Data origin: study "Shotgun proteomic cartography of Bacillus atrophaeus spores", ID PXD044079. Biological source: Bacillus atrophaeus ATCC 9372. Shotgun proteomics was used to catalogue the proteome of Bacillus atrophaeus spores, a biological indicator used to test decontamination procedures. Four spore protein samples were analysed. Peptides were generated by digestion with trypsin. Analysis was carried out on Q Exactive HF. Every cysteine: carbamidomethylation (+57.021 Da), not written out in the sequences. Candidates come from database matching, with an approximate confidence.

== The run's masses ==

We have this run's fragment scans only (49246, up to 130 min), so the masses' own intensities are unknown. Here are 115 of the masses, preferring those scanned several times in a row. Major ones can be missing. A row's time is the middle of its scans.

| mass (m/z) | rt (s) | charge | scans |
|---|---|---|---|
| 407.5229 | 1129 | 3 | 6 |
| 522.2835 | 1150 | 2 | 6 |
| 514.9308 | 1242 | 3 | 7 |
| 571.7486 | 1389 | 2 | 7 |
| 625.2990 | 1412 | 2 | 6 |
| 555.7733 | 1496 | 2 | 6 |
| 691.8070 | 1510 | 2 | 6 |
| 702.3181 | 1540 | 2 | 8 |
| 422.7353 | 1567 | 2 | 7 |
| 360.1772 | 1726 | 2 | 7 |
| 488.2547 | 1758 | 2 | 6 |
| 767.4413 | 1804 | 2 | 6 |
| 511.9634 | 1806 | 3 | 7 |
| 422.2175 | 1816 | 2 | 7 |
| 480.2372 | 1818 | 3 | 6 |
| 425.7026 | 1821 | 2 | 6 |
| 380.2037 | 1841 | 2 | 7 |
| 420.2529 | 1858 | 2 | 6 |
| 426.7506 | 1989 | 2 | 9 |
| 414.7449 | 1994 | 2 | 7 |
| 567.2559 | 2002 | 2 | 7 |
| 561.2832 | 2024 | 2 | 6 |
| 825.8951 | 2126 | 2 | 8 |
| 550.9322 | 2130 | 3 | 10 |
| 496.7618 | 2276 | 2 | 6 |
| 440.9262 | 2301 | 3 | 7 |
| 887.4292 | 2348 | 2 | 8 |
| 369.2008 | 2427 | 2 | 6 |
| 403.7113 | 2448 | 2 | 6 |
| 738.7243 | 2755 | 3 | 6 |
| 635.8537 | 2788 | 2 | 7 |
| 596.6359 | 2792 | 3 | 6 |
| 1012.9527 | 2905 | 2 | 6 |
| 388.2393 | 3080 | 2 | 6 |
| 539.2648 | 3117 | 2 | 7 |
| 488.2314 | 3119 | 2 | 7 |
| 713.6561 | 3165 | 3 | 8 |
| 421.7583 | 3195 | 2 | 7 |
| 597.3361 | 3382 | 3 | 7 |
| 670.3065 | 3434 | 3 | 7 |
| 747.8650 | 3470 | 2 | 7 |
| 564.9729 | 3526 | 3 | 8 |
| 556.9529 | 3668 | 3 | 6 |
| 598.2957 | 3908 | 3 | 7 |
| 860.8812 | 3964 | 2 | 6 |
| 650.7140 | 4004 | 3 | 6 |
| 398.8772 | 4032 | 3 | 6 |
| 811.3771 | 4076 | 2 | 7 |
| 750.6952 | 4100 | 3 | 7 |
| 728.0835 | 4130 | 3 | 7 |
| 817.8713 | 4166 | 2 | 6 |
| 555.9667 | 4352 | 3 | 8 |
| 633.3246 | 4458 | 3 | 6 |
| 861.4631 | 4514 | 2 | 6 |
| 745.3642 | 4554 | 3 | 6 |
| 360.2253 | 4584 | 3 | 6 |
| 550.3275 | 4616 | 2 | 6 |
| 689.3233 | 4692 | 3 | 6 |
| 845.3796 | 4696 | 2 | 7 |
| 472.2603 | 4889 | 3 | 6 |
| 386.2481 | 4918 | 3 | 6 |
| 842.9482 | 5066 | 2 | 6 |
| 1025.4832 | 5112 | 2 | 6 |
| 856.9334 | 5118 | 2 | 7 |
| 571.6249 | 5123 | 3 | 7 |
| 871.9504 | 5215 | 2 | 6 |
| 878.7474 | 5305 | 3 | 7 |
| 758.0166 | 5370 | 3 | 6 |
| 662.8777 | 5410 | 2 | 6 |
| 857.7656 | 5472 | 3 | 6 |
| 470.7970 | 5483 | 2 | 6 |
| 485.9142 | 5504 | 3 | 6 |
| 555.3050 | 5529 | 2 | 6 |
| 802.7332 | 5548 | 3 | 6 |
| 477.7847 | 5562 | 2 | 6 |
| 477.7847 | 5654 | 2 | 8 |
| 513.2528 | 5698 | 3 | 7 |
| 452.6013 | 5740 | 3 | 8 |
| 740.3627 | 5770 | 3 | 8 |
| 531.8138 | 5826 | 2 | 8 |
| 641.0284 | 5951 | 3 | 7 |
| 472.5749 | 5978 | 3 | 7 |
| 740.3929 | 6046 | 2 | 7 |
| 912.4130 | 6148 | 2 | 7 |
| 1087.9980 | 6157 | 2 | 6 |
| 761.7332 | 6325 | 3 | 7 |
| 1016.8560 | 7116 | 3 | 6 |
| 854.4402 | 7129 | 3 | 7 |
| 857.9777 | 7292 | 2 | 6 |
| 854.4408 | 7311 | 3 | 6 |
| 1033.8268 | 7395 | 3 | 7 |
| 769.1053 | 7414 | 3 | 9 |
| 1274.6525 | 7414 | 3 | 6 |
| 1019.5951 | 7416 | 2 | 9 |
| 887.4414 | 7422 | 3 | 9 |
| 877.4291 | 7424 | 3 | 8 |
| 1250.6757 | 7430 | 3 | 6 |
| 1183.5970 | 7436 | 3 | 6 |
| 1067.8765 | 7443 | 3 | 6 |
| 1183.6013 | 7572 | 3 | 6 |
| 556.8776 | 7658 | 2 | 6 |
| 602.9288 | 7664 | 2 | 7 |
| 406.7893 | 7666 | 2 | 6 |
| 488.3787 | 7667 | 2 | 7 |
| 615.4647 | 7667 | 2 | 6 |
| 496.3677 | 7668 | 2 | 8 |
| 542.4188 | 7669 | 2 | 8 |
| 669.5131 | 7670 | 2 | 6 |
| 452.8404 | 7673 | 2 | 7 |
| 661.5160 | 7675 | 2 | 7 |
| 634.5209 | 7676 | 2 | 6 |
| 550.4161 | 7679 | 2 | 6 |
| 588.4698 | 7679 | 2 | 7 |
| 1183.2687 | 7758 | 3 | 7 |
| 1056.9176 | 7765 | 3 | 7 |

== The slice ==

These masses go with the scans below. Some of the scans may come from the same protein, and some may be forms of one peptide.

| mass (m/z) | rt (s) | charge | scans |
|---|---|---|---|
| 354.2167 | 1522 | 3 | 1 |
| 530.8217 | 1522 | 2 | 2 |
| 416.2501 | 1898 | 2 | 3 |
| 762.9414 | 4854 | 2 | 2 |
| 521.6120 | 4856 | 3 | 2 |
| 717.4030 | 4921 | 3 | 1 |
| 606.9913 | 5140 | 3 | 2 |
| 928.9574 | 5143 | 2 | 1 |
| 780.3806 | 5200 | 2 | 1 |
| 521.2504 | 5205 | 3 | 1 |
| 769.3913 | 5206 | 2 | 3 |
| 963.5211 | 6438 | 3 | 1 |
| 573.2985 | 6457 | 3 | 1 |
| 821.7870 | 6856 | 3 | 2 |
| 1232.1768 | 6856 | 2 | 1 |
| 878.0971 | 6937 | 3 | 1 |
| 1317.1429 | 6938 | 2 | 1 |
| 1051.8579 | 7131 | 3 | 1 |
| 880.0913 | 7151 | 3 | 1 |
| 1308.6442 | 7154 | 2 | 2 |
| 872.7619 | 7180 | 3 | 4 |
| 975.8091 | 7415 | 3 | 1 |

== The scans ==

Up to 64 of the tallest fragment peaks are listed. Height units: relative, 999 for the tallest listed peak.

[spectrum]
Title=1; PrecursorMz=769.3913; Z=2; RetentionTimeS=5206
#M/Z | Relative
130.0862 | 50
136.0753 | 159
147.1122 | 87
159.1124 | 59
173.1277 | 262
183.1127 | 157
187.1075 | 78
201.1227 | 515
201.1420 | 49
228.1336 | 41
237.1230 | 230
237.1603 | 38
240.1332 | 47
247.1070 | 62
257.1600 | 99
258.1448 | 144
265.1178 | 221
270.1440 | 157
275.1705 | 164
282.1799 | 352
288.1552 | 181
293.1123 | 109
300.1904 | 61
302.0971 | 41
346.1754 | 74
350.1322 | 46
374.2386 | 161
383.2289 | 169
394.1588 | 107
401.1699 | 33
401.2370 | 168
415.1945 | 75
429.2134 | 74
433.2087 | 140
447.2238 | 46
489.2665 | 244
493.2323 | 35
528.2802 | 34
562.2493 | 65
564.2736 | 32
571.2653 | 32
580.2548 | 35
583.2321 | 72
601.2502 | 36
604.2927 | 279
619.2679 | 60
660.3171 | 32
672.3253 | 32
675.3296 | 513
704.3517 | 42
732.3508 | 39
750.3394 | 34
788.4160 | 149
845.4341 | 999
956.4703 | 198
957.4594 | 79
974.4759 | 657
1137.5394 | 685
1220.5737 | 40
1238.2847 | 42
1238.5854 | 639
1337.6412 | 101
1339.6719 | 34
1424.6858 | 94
What each peak is:
  147.1122 y1 +K
  275.1705 y2 +Q
  374.2386 y3 +V
  489.2665 y4 +D
  604.2927 y5 +D
  675.3296 y6 +A
  788.4160 y7 +L
  845.4341 y8 +G
  974.4759 y9 +E
  1137.5394 y10 +Y
  1238.5854 y11 +T
  1424.6858 y13 +SV
  201.1227 b2 +IS
  300.1904 b3 +V
  401.2370 b4 +T
  130.0862 y1-NH3
  257.1600 y2-H2O
  258.1448 y2-NH3
  956.4703 y9-H2O
  1220.5737 y11-H2O
  183.1127 b2-H2O
  282.1799 b3-H2O
  383.2289 b4-H2O
  732.3508 b7-H2O
  173.1277 a2
  159.1124 int(SV-CO)
  187.1075 int(SV)
  228.1336 int(VQ)
  237.1230 int(TY-CO)
  247.1070 int(TY-H2O)
  265.1178 int(TY)
  270.1440 int(SVT-H2O)
  288.1552 int(SVT)
  293.1123 int(YE)
  302.0971 int(ADD)
  350.1322 int(YEG)
  394.1588 int(TYE)
  136.0753 immonium Y
Sequences that fit:
1) ISVTYEGLADDVQK, 0.99

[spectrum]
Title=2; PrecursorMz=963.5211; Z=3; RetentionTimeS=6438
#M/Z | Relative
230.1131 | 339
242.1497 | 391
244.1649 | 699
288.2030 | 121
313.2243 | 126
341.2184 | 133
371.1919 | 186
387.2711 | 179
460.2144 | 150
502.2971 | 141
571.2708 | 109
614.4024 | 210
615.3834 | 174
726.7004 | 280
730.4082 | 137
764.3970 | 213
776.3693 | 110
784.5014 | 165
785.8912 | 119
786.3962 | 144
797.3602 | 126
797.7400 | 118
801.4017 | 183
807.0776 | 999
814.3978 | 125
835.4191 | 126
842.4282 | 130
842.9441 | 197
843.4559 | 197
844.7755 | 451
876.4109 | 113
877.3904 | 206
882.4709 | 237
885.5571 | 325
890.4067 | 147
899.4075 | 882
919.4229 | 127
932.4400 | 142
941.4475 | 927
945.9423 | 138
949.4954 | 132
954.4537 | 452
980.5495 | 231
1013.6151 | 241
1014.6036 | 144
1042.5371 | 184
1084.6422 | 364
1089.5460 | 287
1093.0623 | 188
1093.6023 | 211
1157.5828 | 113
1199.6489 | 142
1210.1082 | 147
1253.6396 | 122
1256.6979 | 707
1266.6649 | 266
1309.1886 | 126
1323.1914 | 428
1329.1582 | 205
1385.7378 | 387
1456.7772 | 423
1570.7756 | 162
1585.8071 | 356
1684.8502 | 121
What each peak is:
  244.1649 y2 +PK
  882.4709 y23^3
  460.2144 b4
  801.4017 b7 +VLE
  1199.6489 b10 +IRE
  1089.5460 b19^2
  1210.1082 b21^2 +IQ
  1266.6649 b22^2 +I
  1323.1914 b23^2 +I
Sequences that fit:
1) RSTDVLEIRELLEEHNAGDIQIIPK, 0.90
Another precursor seems to contribute: VAAVEAEGDAQTGINIVLR (2+, m/z 963.52): b3 242.1497, y2 288.2030, b4 341.2184, y3 387.2711, y7 784.5014, y9 1013.6151, y10 1084.6422, y12 1256.6979, y13 1385.7378, y14 1456.7772, y15 1585.8071

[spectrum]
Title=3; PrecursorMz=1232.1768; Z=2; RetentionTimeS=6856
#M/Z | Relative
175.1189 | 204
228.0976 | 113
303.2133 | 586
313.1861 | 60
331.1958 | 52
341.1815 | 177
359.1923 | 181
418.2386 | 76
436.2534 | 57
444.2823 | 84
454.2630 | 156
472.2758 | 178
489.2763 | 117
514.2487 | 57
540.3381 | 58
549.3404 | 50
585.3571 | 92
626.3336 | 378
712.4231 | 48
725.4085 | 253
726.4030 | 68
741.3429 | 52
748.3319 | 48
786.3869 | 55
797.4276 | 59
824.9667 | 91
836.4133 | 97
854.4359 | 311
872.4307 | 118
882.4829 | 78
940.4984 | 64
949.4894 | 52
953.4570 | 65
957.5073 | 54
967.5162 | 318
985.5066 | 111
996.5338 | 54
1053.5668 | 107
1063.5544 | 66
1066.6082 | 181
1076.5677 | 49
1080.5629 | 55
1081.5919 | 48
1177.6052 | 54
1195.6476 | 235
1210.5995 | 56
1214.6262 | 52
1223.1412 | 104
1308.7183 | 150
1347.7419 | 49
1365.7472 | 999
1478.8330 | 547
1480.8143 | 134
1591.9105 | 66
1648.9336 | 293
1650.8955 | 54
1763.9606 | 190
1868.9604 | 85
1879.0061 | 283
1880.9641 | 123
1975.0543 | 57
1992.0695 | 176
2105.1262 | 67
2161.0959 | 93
What each peak is:
  175.1189 y1 +R
  303.2133 y2 +K
  418.2386 y3 +D
  489.2763 y4 +A
  626.3336 y5 +H
  725.4085 y6 +V
  854.4359 y7 +E
  967.5162 y8 +L
  1066.6082 y9 +V
  1195.6476 y10 +E
  1308.7183 y11 +L
  1365.7472 y12 +G
  1478.8330 y13 +I
  1591.9105 y14 +L
  1648.9336 y15 +G
  824.9667 y15^2
  1763.9606 y16 +D
  882.4829 y16^2
  1879.0061 y17 +D
  1992.0695 y18 +L
  996.5338 y18^2
  2105.1262 y19 +L
  359.1923 b4
  472.2758 b5 +L
  585.3571 b6 +L
  872.4307 b9 +DDG
  985.5066 b10 +L
  1975.0543 b19
  2161.0959 b21 +AD
  1347.7419 y12-H2O
  228.0976 b3-H2O
  341.1815 b4-H2O
  454.2630 b5-H2O
  331.1958 a4
  444.2823 a5
Sequences that fit:
1) GSTILLDDGLIGLEVLEVHADKR, 0.99

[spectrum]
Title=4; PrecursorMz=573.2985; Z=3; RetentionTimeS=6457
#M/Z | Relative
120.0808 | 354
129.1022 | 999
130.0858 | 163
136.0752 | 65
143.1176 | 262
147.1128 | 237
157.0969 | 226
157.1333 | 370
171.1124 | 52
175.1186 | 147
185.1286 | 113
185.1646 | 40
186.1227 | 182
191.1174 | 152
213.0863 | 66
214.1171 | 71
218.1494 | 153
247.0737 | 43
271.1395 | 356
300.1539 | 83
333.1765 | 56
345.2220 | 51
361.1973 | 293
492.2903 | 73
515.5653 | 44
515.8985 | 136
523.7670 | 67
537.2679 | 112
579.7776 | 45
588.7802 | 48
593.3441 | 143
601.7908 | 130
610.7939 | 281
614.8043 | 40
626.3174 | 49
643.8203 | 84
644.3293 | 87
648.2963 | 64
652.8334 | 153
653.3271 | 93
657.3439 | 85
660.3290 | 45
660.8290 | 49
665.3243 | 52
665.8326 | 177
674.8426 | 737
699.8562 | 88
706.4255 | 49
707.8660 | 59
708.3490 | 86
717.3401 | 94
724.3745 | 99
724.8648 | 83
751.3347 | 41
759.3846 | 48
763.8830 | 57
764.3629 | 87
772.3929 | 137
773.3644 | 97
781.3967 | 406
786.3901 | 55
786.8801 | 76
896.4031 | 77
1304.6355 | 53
What each peak is:
  147.1128 y1 +K
  626.3174 y12^2
  674.8426 y13^2 +P
  724.3745 y14^2 +V
  781.3967 y15^2 +N
  157.0969 b2 +GV
  271.1395 b3 +N
  130.0858 y1-NH3
  665.8326 y13-H2O^2
  772.3929 y15-H2O^2
  129.1022 a2
Sequences that fit:
1) GVNVPGVSVNLPGITEK plus a calcium ion in place of two protons (+37.947 Da), site not determined, 0.40

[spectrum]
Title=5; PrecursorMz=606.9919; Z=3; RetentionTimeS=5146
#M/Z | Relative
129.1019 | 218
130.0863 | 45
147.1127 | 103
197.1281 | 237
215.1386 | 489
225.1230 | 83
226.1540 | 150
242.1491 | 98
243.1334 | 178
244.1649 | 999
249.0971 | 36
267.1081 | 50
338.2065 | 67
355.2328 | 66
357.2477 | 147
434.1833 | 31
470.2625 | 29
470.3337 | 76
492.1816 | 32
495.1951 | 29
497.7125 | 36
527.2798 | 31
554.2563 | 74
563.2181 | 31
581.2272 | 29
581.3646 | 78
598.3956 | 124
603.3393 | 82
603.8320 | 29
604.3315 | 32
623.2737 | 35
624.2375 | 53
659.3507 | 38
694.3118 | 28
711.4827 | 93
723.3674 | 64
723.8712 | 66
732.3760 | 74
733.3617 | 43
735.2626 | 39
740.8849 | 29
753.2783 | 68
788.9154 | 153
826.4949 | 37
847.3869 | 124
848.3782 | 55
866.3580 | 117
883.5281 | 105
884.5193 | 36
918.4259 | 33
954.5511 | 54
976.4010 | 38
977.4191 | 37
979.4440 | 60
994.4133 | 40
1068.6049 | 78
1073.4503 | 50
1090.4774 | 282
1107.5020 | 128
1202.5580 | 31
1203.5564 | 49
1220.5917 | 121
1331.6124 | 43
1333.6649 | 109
What each peak is:
  147.1127 y1 +K
  244.1649 y2 +P
  357.2477 y3 +I
  470.3337 y4 +I
  598.3956 y5 +Q
  711.4827 y6 +I
  826.4949 y7 +D
  883.5281 y8 +G
  954.5511 y9 +A
  1068.6049 y10 +N
  603.3393 y11^2 +H
  732.3760 y13^2 +EE
  788.9154 y14^2 +L
  243.1334 b2 +EL
  129.1019 y1-H2O
  130.0863 y1-NH3
  226.1540 y2-H2O
  581.3646 y5-NH3
  659.3507 y12-NH3^2
  723.3674 y13-H2O^2
  723.8712 y13-NH3^2
  225.1230 b2-H2O
  338.2065 b3-H2O
  733.3617 b6-H2O
  847.3869 b7-H2O
  848.3782 b7-NH3
  918.4259 b8-H2O
  1090.4774 b10-H2O
  1203.5564 b11-H2O
  1331.6124 b12-H2O
  215.1386 a2
  242.1491 int(IQ)
  249.0971 int(EH-H2O)
  267.1081 int(EH)
  355.2328 int(IQI)
  470.2625 int(DIQI)
Sequences that fit:
1) ELLEEHNAGDIQIIPK, 0.99

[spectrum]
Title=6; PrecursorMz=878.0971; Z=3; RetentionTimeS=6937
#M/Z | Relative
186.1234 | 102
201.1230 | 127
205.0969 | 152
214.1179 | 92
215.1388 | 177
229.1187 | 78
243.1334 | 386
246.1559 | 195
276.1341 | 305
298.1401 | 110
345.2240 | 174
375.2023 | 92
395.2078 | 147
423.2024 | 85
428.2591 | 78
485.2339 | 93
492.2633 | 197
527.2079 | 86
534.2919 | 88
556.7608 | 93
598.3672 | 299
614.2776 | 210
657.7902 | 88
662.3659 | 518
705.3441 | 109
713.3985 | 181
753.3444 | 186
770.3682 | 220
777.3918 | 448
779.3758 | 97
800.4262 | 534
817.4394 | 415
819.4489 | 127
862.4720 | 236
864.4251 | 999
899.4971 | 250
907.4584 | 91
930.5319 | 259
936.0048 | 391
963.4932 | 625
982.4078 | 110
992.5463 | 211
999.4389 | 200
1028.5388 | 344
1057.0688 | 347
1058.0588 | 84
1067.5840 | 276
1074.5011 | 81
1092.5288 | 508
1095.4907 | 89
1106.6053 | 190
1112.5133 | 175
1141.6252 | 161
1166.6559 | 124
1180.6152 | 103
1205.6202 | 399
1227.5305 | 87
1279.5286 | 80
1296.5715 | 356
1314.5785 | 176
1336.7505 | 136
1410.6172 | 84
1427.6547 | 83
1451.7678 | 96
What each peak is:
  246.1559 y2 +AR
  345.2240 y3 +V
  492.2633 y4 +M(+15.99)
  662.3659 y6 +GL
  777.3918 y7 +D
  864.4251 y8 +S
  963.4932 y9 +V
  1092.5288 y10 +E
  1205.6202 y11 +L
  243.1334 b2 +IE
  485.2339 b4 +NQ
  614.2776 b5 +E
  770.3682 b7 +GV
  999.4389 b9 +DN
  1112.5133 b10 +I
  1314.5785 b12 +DS
  1427.6547 b13 +I
  428.2591 y4-CH4SO
  598.3672 y6-CH4SO
  713.3985 y7-CH4SO
  800.4262 y8-CH4SO
  899.4971 y9-CH4SO
  1028.5388 y10-CH4SO
  1141.6252 y11-CH4SO
  753.3444 b7-NH3
  982.4078 b9-NH3
  1095.4907 b10-NH3
  1296.5715 b12-H2O
  215.1388 a2
  201.1230 int(SI)
  229.1187 int(ID)
Sequences that fit:
1) IENQEGVDNIDSILEVSDGLM(+15.99)VAR, 0.99
Another precursor seems to contribute: FGAFVEIFSGKDGLVHISELALER (3+, m/z 878.81): b2 205.0969, b3 276.1341, b4 423.2024, y7 817.4394, y9 1067.5840, y10 1166.6559, y12 1336.7505

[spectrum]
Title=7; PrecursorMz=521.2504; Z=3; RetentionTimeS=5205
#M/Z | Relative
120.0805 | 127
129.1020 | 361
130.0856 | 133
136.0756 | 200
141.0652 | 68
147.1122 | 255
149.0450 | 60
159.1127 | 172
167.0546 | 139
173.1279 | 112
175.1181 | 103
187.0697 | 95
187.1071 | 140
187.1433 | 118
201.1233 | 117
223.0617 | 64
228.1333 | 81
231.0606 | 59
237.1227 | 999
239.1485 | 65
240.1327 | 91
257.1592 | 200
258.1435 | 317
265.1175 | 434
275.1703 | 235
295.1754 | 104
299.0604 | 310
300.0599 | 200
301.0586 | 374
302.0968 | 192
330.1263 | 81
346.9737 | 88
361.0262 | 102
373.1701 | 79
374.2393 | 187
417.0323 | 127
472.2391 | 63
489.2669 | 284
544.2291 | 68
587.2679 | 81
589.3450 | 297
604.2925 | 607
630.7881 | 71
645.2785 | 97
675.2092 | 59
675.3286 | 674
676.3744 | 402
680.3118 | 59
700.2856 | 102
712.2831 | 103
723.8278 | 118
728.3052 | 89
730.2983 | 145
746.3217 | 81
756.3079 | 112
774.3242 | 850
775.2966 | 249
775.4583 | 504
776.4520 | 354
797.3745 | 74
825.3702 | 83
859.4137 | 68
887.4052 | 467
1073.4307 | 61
Compared with scan 1, this peptide measures about 23.96 Da heavier. Shared peaks include that scan's b2, y1, y2, y3, y4, y5 and y6.
What each peak is:
  147.1122 y1 +K
  275.1703 y2 +Q
  374.2393 y3 +V
  489.2669 y4 +D
  604.2925 y5 +D
  675.3286 y6 +A
  201.1233 b2 +IS
  774.3242 b7
  887.4052 b8 +L
  129.1020 y1-H2O
  130.0856 y1-NH3
  257.1592 y2-H2O
  258.1435 y2-NH3
  472.2391 y4-NH3
  587.2679 y5-NH3
  756.3079 b7-H2O
  173.1279 a2
  859.4137 a8
  302.0968 int(ADD)
  330.1263 int(DDV)
  136.0756 immonium Y
Sequences that fit:
1) ISVTYEGLADDVQK + an aluminium ion in place of three protons (+23.958 Da) (site open), 0.90

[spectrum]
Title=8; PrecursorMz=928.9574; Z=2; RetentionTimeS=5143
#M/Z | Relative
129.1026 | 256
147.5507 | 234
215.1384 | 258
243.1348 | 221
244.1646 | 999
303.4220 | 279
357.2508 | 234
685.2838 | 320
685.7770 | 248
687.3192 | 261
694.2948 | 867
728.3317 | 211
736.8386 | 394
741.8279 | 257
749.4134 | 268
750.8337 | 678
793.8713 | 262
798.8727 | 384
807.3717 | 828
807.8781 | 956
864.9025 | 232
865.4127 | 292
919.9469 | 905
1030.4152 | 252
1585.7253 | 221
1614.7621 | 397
What each peak is:
  244.1646 y2 +PK
  357.2508 y3 +I
  1614.7621 y14
  807.8781 y14^2
  243.1348 b2 +EL
  865.4127 b7
  694.2948 b12^2
  750.8337 b13^2 +I
  807.3717 b14^2 +I
  129.1026 y1-H2O
  685.2838 b12-H2O^2
  685.7770 b12-NH3^2
  741.8279 b13-H2O^2
  798.8727 b14-NH3^2
  215.1384 a2
  919.9469 p-H2O^2
Sequences that fit:
1) ELLEEHNAGDIQIIPK + a calcium ion in place of two protons (+37.947 Da) (site open), 0.40

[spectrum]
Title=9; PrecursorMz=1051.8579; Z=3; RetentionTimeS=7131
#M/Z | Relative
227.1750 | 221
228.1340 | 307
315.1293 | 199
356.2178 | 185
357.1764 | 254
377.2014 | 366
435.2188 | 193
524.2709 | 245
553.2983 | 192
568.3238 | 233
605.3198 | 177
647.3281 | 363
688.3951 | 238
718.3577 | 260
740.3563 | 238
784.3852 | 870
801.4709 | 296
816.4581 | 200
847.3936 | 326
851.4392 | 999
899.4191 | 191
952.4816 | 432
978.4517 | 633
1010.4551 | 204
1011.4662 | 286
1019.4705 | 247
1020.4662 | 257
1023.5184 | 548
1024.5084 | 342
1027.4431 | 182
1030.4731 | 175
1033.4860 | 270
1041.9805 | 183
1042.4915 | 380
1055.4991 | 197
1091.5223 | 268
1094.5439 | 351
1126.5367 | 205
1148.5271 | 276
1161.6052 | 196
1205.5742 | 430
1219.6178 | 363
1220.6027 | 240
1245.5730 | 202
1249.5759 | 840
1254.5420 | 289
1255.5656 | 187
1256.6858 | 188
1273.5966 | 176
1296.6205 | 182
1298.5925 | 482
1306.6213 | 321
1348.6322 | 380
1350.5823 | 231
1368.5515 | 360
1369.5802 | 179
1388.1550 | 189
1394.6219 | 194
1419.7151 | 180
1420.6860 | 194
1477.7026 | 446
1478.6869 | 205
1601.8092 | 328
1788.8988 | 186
What each peak is:
  647.3281 y6
  718.3577 y7 +A
  847.3936 y8 +E
  978.4517 y9 +M
  1091.5223 y10 +L
  1205.5742 y11 +N
  1306.6213 y12 +T
  1419.7151 y13 +L
  816.4581 b7
  1273.5966 b24-NH3^2
Sequences that fit:
1) TKIVCTIGPASESIEM(+15.99)LTNLMEAGMNVAR at M+1, 0.90

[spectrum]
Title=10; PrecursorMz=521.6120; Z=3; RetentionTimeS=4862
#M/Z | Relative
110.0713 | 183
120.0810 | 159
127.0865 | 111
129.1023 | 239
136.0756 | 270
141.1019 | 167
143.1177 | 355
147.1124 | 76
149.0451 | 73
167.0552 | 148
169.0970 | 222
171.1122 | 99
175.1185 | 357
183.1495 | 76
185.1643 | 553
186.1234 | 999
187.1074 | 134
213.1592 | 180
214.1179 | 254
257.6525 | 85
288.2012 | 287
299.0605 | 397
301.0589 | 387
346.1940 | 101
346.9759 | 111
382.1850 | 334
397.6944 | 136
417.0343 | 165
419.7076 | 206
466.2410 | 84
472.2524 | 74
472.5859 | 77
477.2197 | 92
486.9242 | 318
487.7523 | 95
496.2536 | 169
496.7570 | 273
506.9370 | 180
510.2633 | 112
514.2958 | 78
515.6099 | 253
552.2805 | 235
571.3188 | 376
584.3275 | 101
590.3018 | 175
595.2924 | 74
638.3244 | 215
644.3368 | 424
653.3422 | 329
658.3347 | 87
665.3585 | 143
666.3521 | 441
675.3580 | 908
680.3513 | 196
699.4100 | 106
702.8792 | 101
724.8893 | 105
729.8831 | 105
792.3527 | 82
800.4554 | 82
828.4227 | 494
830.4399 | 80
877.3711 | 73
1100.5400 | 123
What each peak is:
  175.1185 y1 +R
  288.2012 y2 +I
  514.2958 y4 +PE
  257.6525 y4^2
  571.3188 y5 +G
  699.4100 y6 +K
  800.4554 y7 +T
  477.2197 y8^2 +D(+37.95)
  590.3018 y10^2 +LL
  675.3580 y12^2 +GI
  724.8893 y13^2 +V
  214.1179 b2 +NV
  496.7570 b9^2
  666.3521 y12-H2O^2
  487.7523 b9-H2O^2
  186.1234 a2
  515.6099 p-H2O^3
Sequences that fit:
1) NVGILLDTKGPEIR + a calcium ion in place of two protons (+37.947 Da) (site open), 0.90

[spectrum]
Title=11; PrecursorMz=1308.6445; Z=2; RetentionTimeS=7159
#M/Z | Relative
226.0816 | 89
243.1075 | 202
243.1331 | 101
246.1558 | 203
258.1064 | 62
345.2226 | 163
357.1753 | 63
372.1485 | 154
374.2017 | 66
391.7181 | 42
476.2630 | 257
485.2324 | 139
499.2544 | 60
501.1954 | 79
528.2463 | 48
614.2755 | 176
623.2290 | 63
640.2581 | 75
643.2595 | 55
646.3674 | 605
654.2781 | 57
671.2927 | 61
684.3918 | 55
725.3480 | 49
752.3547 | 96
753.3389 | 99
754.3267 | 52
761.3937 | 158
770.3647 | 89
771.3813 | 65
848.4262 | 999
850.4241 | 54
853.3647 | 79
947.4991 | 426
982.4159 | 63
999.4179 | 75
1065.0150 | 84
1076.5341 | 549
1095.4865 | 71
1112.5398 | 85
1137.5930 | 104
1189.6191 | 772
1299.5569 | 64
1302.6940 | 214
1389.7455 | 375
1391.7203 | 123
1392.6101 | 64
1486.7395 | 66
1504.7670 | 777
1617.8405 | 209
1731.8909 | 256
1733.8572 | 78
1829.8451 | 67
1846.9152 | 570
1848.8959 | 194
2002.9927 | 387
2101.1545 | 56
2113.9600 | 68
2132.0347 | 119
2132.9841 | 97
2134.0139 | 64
Against scan 6, the neutral mass is about 16.00 Da lighter. Recurring here: that scan's b2, b4, b5, b7, y2 and y3. Moved by the same mass: scan 6's y4 to 476.2630, y6 to 646.3674, y7 to 761.3937, y8 to 848.4262, y9 to 947.4991.
What each peak is:
  246.1558 y2 +AR
  345.2226 y3 +V
  476.2630 y4 +M
  646.3674 y6 +GL
  761.3937 y7 +D
  848.4262 y8 +S
  947.4991 y9 +V
  1076.5341 y10 +E
  1189.6191 y11 +L
  1302.6940 y12 +I
  1389.7455 y13 +S
  1504.7670 y14 +D
  1617.8405 y15 +I
  1731.8909 y16 +N
  1846.9152 y17 +D
  2002.9927 y19 +GV
  2132.0347 y20 +E
  243.1331 b2 +IE
  357.1753 b3 +N
  485.2324 b4 +Q
  614.2755 b5 +E
  671.2927 b6 +G
  770.3647 b7 +V
  1486.7395 y14-H2O
  654.2781 b6-NH3
  752.3547 b7-H2O
  753.3389 b7-NH3
  982.4159 b9-NH3
  1095.4865 b10-NH3
  243.1075 int(NQ)
  258.1064 int(QE)
  372.1485 int(ENQ)
  501.1954 int(ENQE)
Sequences that fit:
1) IENQEGVDNIDSILEVSDGLMVAR, 0.99

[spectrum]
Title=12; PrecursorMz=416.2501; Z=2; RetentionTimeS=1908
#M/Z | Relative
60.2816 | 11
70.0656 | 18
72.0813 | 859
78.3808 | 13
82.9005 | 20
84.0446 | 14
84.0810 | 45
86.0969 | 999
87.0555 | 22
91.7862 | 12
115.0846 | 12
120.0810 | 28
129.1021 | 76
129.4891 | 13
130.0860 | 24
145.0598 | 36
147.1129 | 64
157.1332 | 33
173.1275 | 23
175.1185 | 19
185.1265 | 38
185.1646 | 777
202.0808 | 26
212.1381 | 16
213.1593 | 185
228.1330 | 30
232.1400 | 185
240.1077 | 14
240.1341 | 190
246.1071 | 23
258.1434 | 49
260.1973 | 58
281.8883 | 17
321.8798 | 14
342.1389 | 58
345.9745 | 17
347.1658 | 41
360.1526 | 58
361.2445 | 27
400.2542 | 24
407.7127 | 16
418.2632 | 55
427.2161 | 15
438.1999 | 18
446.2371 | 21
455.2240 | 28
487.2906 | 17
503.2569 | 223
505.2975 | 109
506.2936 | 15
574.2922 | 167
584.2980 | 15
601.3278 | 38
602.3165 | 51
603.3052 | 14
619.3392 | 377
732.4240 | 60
What each peak is:
  147.1129 y1 +K
  260.1973 y2 +L
  361.2445 y3 +T
  418.2632 y4 +G
  505.2975 y5 +S
  619.3392 y6 +N
  732.4240 y7 +L
  213.1593 b2 +VL
  129.1021 y1-H2O
  130.0860 y1-NH3
  400.2542 y4-H2O
  487.2906 y5-H2O
  601.3278 y6-H2O
  602.3165 y6-NH3
  185.1646 a2
  202.0808 int(NS)
  228.1330 int(LN)
  246.1071 int(SGT)
  360.1526 int(NSGT)
  72.0813 immonium V
  84.0810 immonium K-NH3
  86.0969 immonium L/I
  87.0555 immonium N
Sequences that fit:
1) VLNSGTLK, 0.99
Another precursor seems to contribute: GSLAGVDGR (2+, m/z 416.22): b2 145.0598, y1 175.1185, y2 232.1400, b3 258.1434, y3 347.1658, y4 446.2371, y5 503.2569, y6 574.2922

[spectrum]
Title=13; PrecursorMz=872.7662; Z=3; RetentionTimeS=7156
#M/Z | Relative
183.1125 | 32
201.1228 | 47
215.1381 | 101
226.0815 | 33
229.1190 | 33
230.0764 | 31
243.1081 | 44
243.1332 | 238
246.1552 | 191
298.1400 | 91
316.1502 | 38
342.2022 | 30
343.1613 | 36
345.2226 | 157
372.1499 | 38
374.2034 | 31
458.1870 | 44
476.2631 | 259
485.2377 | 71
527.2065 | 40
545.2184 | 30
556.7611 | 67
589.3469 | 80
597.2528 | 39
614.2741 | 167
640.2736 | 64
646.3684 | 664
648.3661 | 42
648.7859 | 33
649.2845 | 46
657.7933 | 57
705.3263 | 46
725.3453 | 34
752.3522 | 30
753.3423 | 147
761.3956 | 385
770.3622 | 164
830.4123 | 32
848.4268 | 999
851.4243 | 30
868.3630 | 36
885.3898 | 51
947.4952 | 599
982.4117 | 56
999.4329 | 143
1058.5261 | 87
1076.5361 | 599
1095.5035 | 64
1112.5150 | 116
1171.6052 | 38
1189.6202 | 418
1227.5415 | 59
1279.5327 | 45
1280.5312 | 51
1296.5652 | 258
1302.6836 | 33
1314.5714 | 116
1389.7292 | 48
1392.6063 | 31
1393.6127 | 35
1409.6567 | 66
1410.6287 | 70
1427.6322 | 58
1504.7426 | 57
The same neutral mass as scan 11, in a different charge state and at about the same time. Recurring here: that scan's y4, y6, y7, y8, y9, y10, y11 and y13.
What each peak is:
  246.1552 y2 +AR
  345.2226 y3 +V
  476.2631 y4 +M
  589.3469 y5 +L
  646.3684 y6 +G
  761.3956 y7 +D
  848.4268 y8 +S
  947.4952 y9 +V
  1076.5361 y10 +E
  1189.6202 y11 +L
  1389.7292 y13 +SI
  243.1332 b2 +IE
  485.2377 b4 +NQ
  614.2741 b5 +E
  770.3622 b7 +GV
  885.3898 b8 +D
  999.4329 b9 +N
  1112.5150 b10 +I
  1227.5415 b11 +D
  1314.5714 b12 +S
  830.4123 y8-H2O
  1058.5261 y10-H2O
  1171.6052 y11-H2O
  597.2528 b5-NH3
  752.3522 b7-H2O
  753.3423 b7-NH3
  868.3630 b8-NH3
  982.4117 b9-NH3
  1296.5652 b12-H2O
  1409.6567 b13-H2O
  1410.6287 b13-NH3
  215.1381 a2
  183.1125 int(SI-H2O)
  201.1228 int(SI)
  229.1190 int(ID)
  230.0764 int(DN)
  243.1081 int(NQ)
  298.1400 int(IDS-H2O)
  316.1502 int(IDS)
  342.2022 int(LEV)
  343.1613 int(DNI)
  372.1499 int(ENQ)
  458.1870 int(DNID)
Sequences that fit:
1) IENQEGVDNIDSILEVSDGLMVAR, 0.99

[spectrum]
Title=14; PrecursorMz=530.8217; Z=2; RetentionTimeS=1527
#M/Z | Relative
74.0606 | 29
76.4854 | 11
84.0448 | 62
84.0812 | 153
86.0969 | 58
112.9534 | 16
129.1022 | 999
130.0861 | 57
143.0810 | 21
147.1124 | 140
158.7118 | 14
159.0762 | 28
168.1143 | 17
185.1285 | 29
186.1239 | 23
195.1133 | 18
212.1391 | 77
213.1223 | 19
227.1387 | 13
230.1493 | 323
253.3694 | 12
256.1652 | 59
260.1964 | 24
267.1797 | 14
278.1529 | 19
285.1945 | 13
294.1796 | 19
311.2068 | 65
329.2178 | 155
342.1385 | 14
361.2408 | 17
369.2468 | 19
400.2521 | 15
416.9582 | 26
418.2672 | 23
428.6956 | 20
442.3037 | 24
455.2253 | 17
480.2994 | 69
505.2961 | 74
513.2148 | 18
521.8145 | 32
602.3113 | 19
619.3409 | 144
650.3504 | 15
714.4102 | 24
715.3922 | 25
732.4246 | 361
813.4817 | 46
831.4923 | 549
Relative to scan 12, this peptide measures about 229.14 Da heavier. Shared peaks include scan 12's y1, y2, y3, y4, y5, y6 and y7. Shifted by that mass: scan 12's b2 to 442.3037 (b4 here).
What each peak is:
  147.1124 y1 +K
  260.1964 y2 +L
  361.2408 y3 +T
  418.2672 y4 +G
  505.2961 y5 +S
  619.3409 y6 +N
  732.4246 y7 +L
  831.4923 y8 +V
  480.2994 y9^2 +K
  230.1493 b2 +TK
  329.2178 b3 +V
  442.3037 b4 +L
  129.1022 y1-H2O
  130.0861 y1-NH3
  400.2521 y4-H2O
  602.3113 y6-NH3
  714.4102 y7-H2O
  715.3922 y7-NH3
  813.4817 y8-H2O
  212.1391 b2-H2O
  213.1223 b2-NH3
  311.2068 b3-H2O
  74.0606 a1
  521.8145 p-H2O^2
  159.0762 int(GT)
  84.0812 immonium K-NH3
  86.0969 immonium L/I
Sequences that fit:
1) TKVLNSGTLK, 0.99

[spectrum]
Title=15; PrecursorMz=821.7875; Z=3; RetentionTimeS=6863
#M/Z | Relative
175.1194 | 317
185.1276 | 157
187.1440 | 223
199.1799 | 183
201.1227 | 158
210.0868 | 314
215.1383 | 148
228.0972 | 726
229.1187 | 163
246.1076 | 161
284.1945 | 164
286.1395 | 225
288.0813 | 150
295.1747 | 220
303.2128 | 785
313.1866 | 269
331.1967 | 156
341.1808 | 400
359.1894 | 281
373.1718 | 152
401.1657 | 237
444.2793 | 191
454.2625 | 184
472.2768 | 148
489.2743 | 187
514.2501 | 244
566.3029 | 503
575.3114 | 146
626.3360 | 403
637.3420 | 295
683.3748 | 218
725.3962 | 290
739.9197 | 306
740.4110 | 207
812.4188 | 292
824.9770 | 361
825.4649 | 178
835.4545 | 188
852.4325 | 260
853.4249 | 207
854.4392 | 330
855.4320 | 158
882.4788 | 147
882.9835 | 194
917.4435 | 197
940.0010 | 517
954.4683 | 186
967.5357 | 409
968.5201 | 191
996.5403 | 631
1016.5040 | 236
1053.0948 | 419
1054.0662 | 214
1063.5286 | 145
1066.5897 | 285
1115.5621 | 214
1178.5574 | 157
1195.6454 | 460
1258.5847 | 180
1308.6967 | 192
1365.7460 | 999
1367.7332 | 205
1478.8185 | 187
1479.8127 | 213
The same neutral mass as scan 3, at another charge and at about the same time. The peaks in common include that scan's y8, y9, y10, y12, y13, y15^2, y16^2 and y18^2.
What each peak is:
  175.1194 y1 +R
  303.2128 y2 +K
  489.2743 y4 +AD
  626.3360 y5 +H
  725.3962 y6 +V
  854.4392 y7 +E
  967.5357 y8 +L
  1066.5897 y9 +V
  1195.6454 y10 +E
  1365.7460 y12 +GL
  683.3748 y12^2
  1478.8185 y13 +I
  739.9197 y13^2
  824.9770 y15^2 +GL
  882.4788 y16^2 +D
  940.0010 y17^2 +D
  996.5403 y18^2 +L
  1053.0948 y19^2 +L
  246.1076 b3 +GST
  359.1894 b4 +I
  472.2768 b5 +L
  228.0972 b3-H2O
  341.1808 b4-H2O
  454.2625 b5-H2O
  331.1967 a4
  444.2793 a5
  187.1440 int(TI-CO)
  201.1227 int(LD-CO)
  215.1383 int(TI)
  229.1187 int(LD)
  284.1945 int(GLI)
  286.1395 int(DGL)
  288.0813 int(DDG)
  401.1657 int(LDDG)
  882.9835 y16^2 M+1
  1479.8127 y13 M+1
Sequences that fit:
1) GSTILLDDGLIGLEVLEVHADKR, 0.99

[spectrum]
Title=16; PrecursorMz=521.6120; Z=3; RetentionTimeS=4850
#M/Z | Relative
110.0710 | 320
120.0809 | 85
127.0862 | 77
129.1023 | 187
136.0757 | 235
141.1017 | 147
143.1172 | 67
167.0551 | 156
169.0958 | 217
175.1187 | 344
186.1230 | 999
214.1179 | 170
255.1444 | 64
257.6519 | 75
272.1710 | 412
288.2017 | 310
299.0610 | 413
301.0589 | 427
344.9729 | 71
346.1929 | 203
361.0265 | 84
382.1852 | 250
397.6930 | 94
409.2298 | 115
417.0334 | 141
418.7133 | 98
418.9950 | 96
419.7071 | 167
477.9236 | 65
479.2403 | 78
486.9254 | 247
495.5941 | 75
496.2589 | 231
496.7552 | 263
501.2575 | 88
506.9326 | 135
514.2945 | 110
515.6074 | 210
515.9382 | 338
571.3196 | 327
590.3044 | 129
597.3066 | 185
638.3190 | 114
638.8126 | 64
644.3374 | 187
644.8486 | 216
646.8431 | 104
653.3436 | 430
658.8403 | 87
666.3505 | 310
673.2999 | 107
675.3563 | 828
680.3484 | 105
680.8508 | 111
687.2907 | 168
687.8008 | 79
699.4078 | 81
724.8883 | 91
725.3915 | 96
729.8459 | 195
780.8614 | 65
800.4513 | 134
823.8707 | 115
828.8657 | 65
Same precursor as scan 10 and at about the same time. Recurring here: that scan's y4, y4^2, y5, y6, y7, y10^2, y12^2 and y13^2.
What each peak is:
  175.1187 y1 +R
  288.2017 y2 +I
  514.2945 y4 +PE
  257.6519 y4^2
  571.3196 y5 +G
  699.4078 y6 +K
  800.4513 y7 +T
  590.3044 y10^2 +LLD(+37.95)
  646.8431 y11^2 +I
  675.3563 y12^2 +G
  724.8883 y13^2 +V
  214.1179 b2 +NV
  496.7552 b9^2
  638.3190 b12^2 +GPE
  666.3505 y12-H2O^2
  186.1230 a2
  515.6074 p-H2O^3
  515.9382 p-NH3^3
  725.3915 y13^2 M+1
Sequences that fit:
1) NVGILLDTKGPEIR, carrying a calcium ion in place of two protons (+37.947 Da) at an undetermined site, 0.90

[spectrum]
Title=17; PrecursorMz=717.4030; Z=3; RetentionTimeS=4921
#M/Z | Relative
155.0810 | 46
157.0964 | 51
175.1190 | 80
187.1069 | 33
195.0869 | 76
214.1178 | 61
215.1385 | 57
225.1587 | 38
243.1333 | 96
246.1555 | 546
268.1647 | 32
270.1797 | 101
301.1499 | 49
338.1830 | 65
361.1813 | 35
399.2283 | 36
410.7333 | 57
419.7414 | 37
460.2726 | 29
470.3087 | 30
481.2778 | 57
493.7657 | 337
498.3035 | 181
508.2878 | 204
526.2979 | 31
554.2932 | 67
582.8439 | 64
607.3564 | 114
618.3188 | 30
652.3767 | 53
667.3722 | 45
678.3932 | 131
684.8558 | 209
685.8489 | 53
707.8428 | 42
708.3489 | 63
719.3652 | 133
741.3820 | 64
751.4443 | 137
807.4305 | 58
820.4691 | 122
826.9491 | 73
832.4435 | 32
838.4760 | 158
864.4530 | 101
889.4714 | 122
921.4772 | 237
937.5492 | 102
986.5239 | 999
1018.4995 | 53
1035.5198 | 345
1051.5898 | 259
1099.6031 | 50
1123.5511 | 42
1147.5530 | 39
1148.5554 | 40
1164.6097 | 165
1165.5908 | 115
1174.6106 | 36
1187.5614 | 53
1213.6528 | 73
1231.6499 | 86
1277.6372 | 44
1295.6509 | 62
What each peak is:
  175.1190 y1 +R
  246.1555 y2 +A
  361.1813 y3 +D
  618.3188 y5 +EK
  719.3652 y6 +T
  832.4435 y7 +I
  889.4714 y8 +G
  986.5239 y9 +P
  493.7657 y9^2
  1099.6031 y10 +L
  1213.6528 y11 +N
  826.9491 y16^2
  498.3035 b5
  652.3767 b7 +PG
  751.4443 b8 +V
  838.4760 b9 +S
  419.7414 b9^2
  937.5492 b10 +V
  1051.5898 b11 +N
  526.2979 b11^2
  582.8439 b12^2 +L
  301.1499 y5-NH3^2
  268.1647 b3-NH3
  481.2778 b5-NH3
  820.4691 b9-H2O
  410.7333 b9-H2O^2
  460.2726 b10-H2O^2
  470.3087 a5
  155.0810 int(PG)
  157.0964 int(GV)
  187.1069 int(VS)
  214.1178 int(VN)
  215.1385 int(IT)
  554.2932 int(PGVSVN)
Sequences that fit:
1) KGVNVPGVSVNLPGITEKDAR, 0.99

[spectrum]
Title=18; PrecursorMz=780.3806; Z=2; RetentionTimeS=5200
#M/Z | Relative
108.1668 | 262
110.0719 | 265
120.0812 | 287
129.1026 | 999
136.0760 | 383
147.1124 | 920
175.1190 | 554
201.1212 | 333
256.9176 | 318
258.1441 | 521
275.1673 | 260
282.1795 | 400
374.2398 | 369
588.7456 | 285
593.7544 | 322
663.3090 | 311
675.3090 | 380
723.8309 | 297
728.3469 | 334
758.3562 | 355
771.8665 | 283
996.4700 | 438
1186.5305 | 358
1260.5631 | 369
Against scan 1, the neutral mass is about 21.98 Da heavier. Recurring here: that scan's b2, y1, y2 and y3. Shifted by that mass: scan 1's y9 to 996.4700, y11 to 1260.5631.
What each peak is:
  147.1124 y1 +K
  275.1673 y2 +Q
  374.2398 y3 +V
  996.4700 y9
  1260.5631 y11 +TY
  723.8309 y13^2 +SV
  201.1212 b2 +IS
  1186.5305 b11
  129.1026 y1-H2O
  258.1441 y2-NH3
  282.1795 b3-H2O
  771.8665 p-NH3^2
  136.0760 immonium Y
Sequences that fit:
1) ISVTYEGLADDVQK, carrying a sodium ion in place of a proton (+21.982 Da) at an undetermined site, 0.90

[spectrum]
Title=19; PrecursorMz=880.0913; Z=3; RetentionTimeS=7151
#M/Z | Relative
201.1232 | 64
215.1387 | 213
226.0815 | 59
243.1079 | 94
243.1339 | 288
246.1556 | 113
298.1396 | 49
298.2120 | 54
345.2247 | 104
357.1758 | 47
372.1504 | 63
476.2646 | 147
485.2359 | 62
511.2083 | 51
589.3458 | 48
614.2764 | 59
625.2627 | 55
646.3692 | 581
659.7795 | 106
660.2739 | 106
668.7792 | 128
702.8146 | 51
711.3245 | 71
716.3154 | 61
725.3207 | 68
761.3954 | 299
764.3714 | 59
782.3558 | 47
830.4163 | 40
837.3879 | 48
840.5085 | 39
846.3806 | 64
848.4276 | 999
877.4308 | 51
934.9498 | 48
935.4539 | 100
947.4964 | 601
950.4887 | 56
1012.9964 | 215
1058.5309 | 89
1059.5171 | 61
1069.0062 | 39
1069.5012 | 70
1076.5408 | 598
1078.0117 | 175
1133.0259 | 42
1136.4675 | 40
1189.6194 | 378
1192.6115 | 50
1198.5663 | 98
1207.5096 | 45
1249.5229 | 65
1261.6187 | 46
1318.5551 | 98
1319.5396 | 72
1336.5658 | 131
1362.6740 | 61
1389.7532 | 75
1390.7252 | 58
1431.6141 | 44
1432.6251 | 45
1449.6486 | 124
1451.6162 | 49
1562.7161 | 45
Compared with scan 13, the neutral mass is about 21.98 Da heavier. Recurring here: that scan's y5, y6, y7, y8, y9, y10, y11 and y13. Moved by the same mass: scan 13's b11 to 1249.5229, b12 to 1336.5658.
What each peak is:
  246.1556 y2 +AR
  345.2247 y3 +V
  476.2646 y4 +M
  589.3458 y5 +L
  646.3692 y6 +G
  761.3954 y7 +D
  848.4276 y8 +S
  947.4964 y9 +V
  1076.5408 y10 +E
  1189.6194 y11 +L
  1389.7532 y13 +SI
  934.9498 y17^2
  1012.9964 y19^2 +GV
  1198.5663 y22^2 +NQE
  243.1339 b2 +IE
  357.1758 b3 +N
  485.2359 b4 +Q
  614.2764 b5 +E
  1249.5229 b11
  1336.5658 b12 +S
  1449.6486 b13 +I
  1562.7161 b14 +L
  830.4163 y8-H2O
  1058.5309 y10-H2O
  1059.5171 y10-NH3
  1069.0062 y20-NH3^2
  1133.0259 y21-NH3^2
  1318.5551 b12-H2O
  1319.5396 b12-NH3
  1431.6141 b13-H2O
  1432.6251 b13-NH3
  215.1387 a2
  201.1232 int(SI)
  243.1079 int(NQ)
  372.1504 int(ENQ)
  935.4539 y17^2 M+1
  1069.5012 y20-NH3^2 M+1
Sequences that fit:
1) IENQEGVDNIDSILEVSDGLMVAR with a sodium ion in place of a proton (+21.982 Da) (unlocalised), 0.90

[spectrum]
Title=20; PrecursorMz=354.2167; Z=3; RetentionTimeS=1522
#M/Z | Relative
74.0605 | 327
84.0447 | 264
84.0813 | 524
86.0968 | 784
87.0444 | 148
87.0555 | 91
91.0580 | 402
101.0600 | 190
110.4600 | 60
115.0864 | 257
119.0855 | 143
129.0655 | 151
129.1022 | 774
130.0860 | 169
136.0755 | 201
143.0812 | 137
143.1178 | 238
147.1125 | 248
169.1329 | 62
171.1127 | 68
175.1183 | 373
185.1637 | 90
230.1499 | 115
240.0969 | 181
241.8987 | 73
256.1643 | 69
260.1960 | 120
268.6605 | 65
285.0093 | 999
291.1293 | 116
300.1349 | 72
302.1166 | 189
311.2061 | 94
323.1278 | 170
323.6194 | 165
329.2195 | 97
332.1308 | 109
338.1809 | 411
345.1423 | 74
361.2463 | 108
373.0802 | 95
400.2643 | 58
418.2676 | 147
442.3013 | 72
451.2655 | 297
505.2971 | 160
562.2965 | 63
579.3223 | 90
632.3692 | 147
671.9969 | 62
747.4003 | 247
Same neutral mass as scan 14, at another charge and at about the same time. Recurring here: that scan's b2, b3, b4, y1, y2, y3, y4 and y5.
What each peak is:
  147.1125 y1 +K
  74.0605 y1^2
  260.1960 y2 +L
  361.2463 y3 +T
  418.2676 y4 +G
  505.2971 y5 +S
  230.1499 b2 +TK
  329.2195 b3 +V
  442.3013 b4 +L
  129.1022 y1-H2O
  130.0860 y1-NH3
  311.2061 b3-H2O
  84.0813 immonium K-NH3
  86.0968 immonium L/I
  87.0555 immonium N
Sequences that fit:
1) TKVLNSGTLK, 0.99

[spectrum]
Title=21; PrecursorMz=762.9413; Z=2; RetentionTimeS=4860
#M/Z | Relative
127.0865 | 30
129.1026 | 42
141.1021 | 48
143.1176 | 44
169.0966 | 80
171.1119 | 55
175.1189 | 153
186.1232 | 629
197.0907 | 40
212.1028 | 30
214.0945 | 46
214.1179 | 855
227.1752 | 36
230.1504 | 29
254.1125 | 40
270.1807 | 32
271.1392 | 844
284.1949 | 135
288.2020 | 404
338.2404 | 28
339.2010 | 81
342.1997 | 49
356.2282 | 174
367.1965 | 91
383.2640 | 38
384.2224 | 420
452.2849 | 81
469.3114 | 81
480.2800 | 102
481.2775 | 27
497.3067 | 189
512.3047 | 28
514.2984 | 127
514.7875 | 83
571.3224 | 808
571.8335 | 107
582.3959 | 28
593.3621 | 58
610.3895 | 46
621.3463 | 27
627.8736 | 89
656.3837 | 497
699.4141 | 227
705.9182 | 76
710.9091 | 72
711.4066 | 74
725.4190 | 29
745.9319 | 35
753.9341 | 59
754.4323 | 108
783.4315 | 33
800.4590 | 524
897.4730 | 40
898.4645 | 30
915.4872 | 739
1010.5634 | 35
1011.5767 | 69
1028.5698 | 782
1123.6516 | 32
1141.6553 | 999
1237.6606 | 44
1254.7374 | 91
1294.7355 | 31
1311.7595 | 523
Against scan 10, the neutral mass is about 37.95 Da lighter. Recurring here: that scan's b2, y1, y2, y4, y5, y6 and y7. Shifted by that mass, divided by the ion's charge: scan 10's y12^2 to 656.3837, y13^2 to 705.9182.
What each peak is:
  175.1189 y1 +R
  288.2020 y2 +I
  514.2984 y4 +PE
  571.3224 y5 +G
  699.4141 y6 +K
  800.4590 y7 +T
  915.4872 y8 +D
  1028.5698 y9 +L
  514.7875 y9^2
  1141.6553 y10 +L
  1254.7374 y11 +I
  627.8736 y11^2
  1311.7595 y12 +G
  656.3837 y12^2
  705.9182 y13^2 +V
  214.1179 b2 +NV
  271.1392 b3 +G
  384.2224 b4 +I
  497.3067 b5 +L
  610.3895 b6 +L
  725.4190 b7 +D
  1011.5767 b10 +TKG
  783.4315 y7-NH3
  897.4730 y8-H2O
  898.4645 y8-NH3
  1010.5634 y9-H2O
  1123.6516 y10-H2O
  1294.7355 y12-NH3
  197.0907 b2-NH3
  254.1125 b3-NH3
  367.1965 b4-NH3
  480.2800 b5-NH3
  593.3621 b6-NH3
  186.1232 a2
  356.2282 a4
  469.3114 a5
  582.3959 a6
  753.9341 p-H2O^2
  754.4323 p-NH3^2
  143.1176 int(GI-CO)
  171.1119 int(GI)
  227.1752 int(IL)
  230.1504 int(TK)
  270.1807 int(VGI)
  284.1949 int(GIL)
  342.1997 int(LLD)
  383.2640 int(VGIL)
Sequences that fit:
1) NVGILLDTKGPEIR, 0.99

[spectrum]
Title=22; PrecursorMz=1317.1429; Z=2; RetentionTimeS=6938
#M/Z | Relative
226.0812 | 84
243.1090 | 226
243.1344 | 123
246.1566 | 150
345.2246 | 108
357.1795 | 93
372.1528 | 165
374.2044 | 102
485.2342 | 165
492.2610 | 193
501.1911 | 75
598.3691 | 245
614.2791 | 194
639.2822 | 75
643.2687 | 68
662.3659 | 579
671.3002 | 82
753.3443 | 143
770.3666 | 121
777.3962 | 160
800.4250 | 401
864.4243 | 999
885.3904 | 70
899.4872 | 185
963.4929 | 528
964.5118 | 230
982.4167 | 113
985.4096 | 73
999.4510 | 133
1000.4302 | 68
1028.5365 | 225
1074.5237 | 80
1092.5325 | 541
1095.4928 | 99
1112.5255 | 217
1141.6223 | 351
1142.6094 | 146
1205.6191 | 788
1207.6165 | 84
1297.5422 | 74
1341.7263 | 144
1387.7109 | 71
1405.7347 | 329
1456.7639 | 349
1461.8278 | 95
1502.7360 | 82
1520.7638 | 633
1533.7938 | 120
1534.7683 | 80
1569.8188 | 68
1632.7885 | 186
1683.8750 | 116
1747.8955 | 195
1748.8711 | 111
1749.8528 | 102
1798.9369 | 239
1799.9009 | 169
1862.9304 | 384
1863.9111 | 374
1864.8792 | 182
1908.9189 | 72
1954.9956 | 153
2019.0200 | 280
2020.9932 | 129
What each peak is:
  246.1566 y2 +AR
  345.2246 y3 +V
  492.2610 y4 +M(+15.99)
  662.3659 y6 +GL
  777.3962 y7 +D
  864.4243 y8 +S
  963.4929 y9 +V
  1092.5325 y10 +E
  1205.6191 y11 +L
  1405.7347 y13 +SI
  1520.7638 y14 +D
  1747.8955 y16 +NI
  1862.9304 y17 +D
  2019.0200 y19 +GV
  1074.5237 y20^2 +E
  243.1344 b2 +IE
  357.1795 b3 +N
  485.2342 b4 +Q
  614.2791 b5 +E
  671.3002 b6 +G
  770.3666 b7 +V
  885.3904 b8 +D
  999.4510 b9 +N
  1112.5255 b10 +I
  598.3691 y6-CH4SO
  800.4250 y8-CH4SO
  1028.5365 y10-CH4SO
  1141.6223 y11-CH4SO
  1387.7109 y13-H2O
  1456.7639 y14-CH4SO
  1502.7360 y14-H2O
  753.3443 b7-NH3
  982.4167 b9-NH3
  1095.4928 b10-NH3
  1297.5422 b12-NH3
  243.1090 int(NQ)
  372.1528 int(ENQ)
  501.1911 int(ENQE)
Sequences that fit:
1) IENQEGVDNIDSILEVSDGLM(+15.99)VAR at M+1, 0.99

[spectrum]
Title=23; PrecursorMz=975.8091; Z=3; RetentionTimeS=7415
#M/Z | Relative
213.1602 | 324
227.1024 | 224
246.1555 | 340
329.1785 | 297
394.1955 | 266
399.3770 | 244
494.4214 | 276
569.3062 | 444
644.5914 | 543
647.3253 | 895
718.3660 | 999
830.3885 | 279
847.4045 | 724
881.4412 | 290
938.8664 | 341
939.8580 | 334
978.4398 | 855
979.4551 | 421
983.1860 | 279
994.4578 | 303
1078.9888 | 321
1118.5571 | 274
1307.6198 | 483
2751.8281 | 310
What each peak is:
  246.1555 y2 +AR
  647.3253 y6
  718.3660 y7 +A
  847.4045 y8 +E
  978.4398 y9 +M
  213.1602 b2 +IV
  830.3885 y8-NH3
  569.3062 b5-H2O
  881.4412 b9-H2O
  329.1785 int(LTN)
Sequences that fit:
1) IVCTIGPASESIEM(+15.99)LTNLMEAGMNVAR at M+2, 0.55
2) IVCTIGPASESIEMLTNLM(+15.99)EAGMNVAR at M+2, 0.05
Too few site-determining ions to place the modification firmly.

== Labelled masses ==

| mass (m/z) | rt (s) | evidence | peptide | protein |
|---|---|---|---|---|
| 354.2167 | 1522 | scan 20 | TKVLNSGTLK | Pyruvate kinase (A0ABM5M011) |
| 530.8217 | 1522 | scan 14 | TKVLNSGTLK | Pyruvate kinase (A0ABM5M011) |
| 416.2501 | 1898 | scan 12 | VLNSGTLK | Pyruvate kinase (A0ABM5M011) |
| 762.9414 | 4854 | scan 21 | NVGILLDTKGPEIR | Pyruvate kinase (A0ABM5M011) |
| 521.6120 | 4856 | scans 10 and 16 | NVGILLDTKGPEIR with a calcium ion in place of two protons (+37.947 Da); the site is not settled | Pyruvate kinase (A0ABM5M011) |
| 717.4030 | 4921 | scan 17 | KGVNVPGVSVNLPGITEKDAR | Pyruvate kinase (A0ABM5M011) |
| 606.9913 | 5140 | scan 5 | ELLEEHNAGDIQIIPK | Pyruvate kinase (A0ABM5M011) |
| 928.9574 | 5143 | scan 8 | ELLEEHNAGDIQIIPK, carrying a calcium ion in place of two protons (+37.947 Da) at an undetermined site (only a guess) | Pyruvate kinase (A0ABM5M011), if the peptide is right |
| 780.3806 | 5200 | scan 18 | ISVTYEGLADDVQK and a sodium ion in place of a proton (+21.982 Da), position not fixed by the fragments | Pyruvate kinase (A0ABM5M011) |
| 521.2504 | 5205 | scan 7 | ISVTYEGLADDVQK with an aluminium ion in place of three protons (+23.958 Da); the site is not settled | Pyruvate kinase (A0ABM5M011) |
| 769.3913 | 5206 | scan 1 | ISVTYEGLADDVQK | Pyruvate kinase (A0ABM5M011) |
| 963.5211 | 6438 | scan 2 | RSTDVLEIRELLEEHNAGDIQIIPK | Pyruvate kinase (A0ABM5M011) |
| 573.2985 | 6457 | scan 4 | GVNVPGVSVNLPGITEK + a calcium ion in place of two protons (+37.947 Da) (site open) (only a guess) | Pyruvate kinase (A0ABM5M011), if the peptide is right |
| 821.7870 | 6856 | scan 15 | GSTILLDDGLIGLEVLEVHADKR | Pyruvate kinase (A0ABM5M011) |
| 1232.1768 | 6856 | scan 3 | GSTILLDDGLIGLEVLEVHADKR | Pyruvate kinase (A0ABM5M011) |
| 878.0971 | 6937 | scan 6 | IENQEGVDNIDSILEVSDGLM(+15.99)VAR | Pyruvate kinase (A0ABM5M011) |
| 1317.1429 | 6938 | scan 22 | IENQEGVDNIDSILEVSDGLM(+15.99)VAR at M+1 | Pyruvate kinase (A0ABM5M011) |
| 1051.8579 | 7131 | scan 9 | TKIVCTIGPASESIEM(+15.99)LTNLMEAGMNVAR at M+1 | Pyruvate kinase (A0ABM5M011) |
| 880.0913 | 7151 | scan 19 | IENQEGVDNIDSILEVSDGLMVAR with a sodium ion in place of a proton (+21.982 Da); the site is not settled | Pyruvate kinase (A0ABM5M011) |
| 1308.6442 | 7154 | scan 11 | IENQEGVDNIDSILEVSDGLMVAR | Pyruvate kinase (A0ABM5M011) |
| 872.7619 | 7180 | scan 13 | IENQEGVDNIDSILEVSDGLMVAR | Pyruvate kinase (A0ABM5M011) |
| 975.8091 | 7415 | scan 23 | IVCTIGPASESIEM(+15.99)LTNLMEAGMNVAR at M+2 (uncertain) | Pyruvate kinase (A0ABM5M011), if the peptide is right |

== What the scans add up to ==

- Scans 1, 2, 3, 5, 6, 7, 9, 10, 11, 12, 13, 14, 15, 16, 17, 18, 19, 20, 21 and 22: 10 peptides of Pyruvate kinase (BATR1942_12375, A0ABM5M011). These scans cover residues 4-32, 60-73, 104-140, 144-153, 156-176 and 196-244 of its 585 residues. Scans 4, 8 and 23 may belong here too.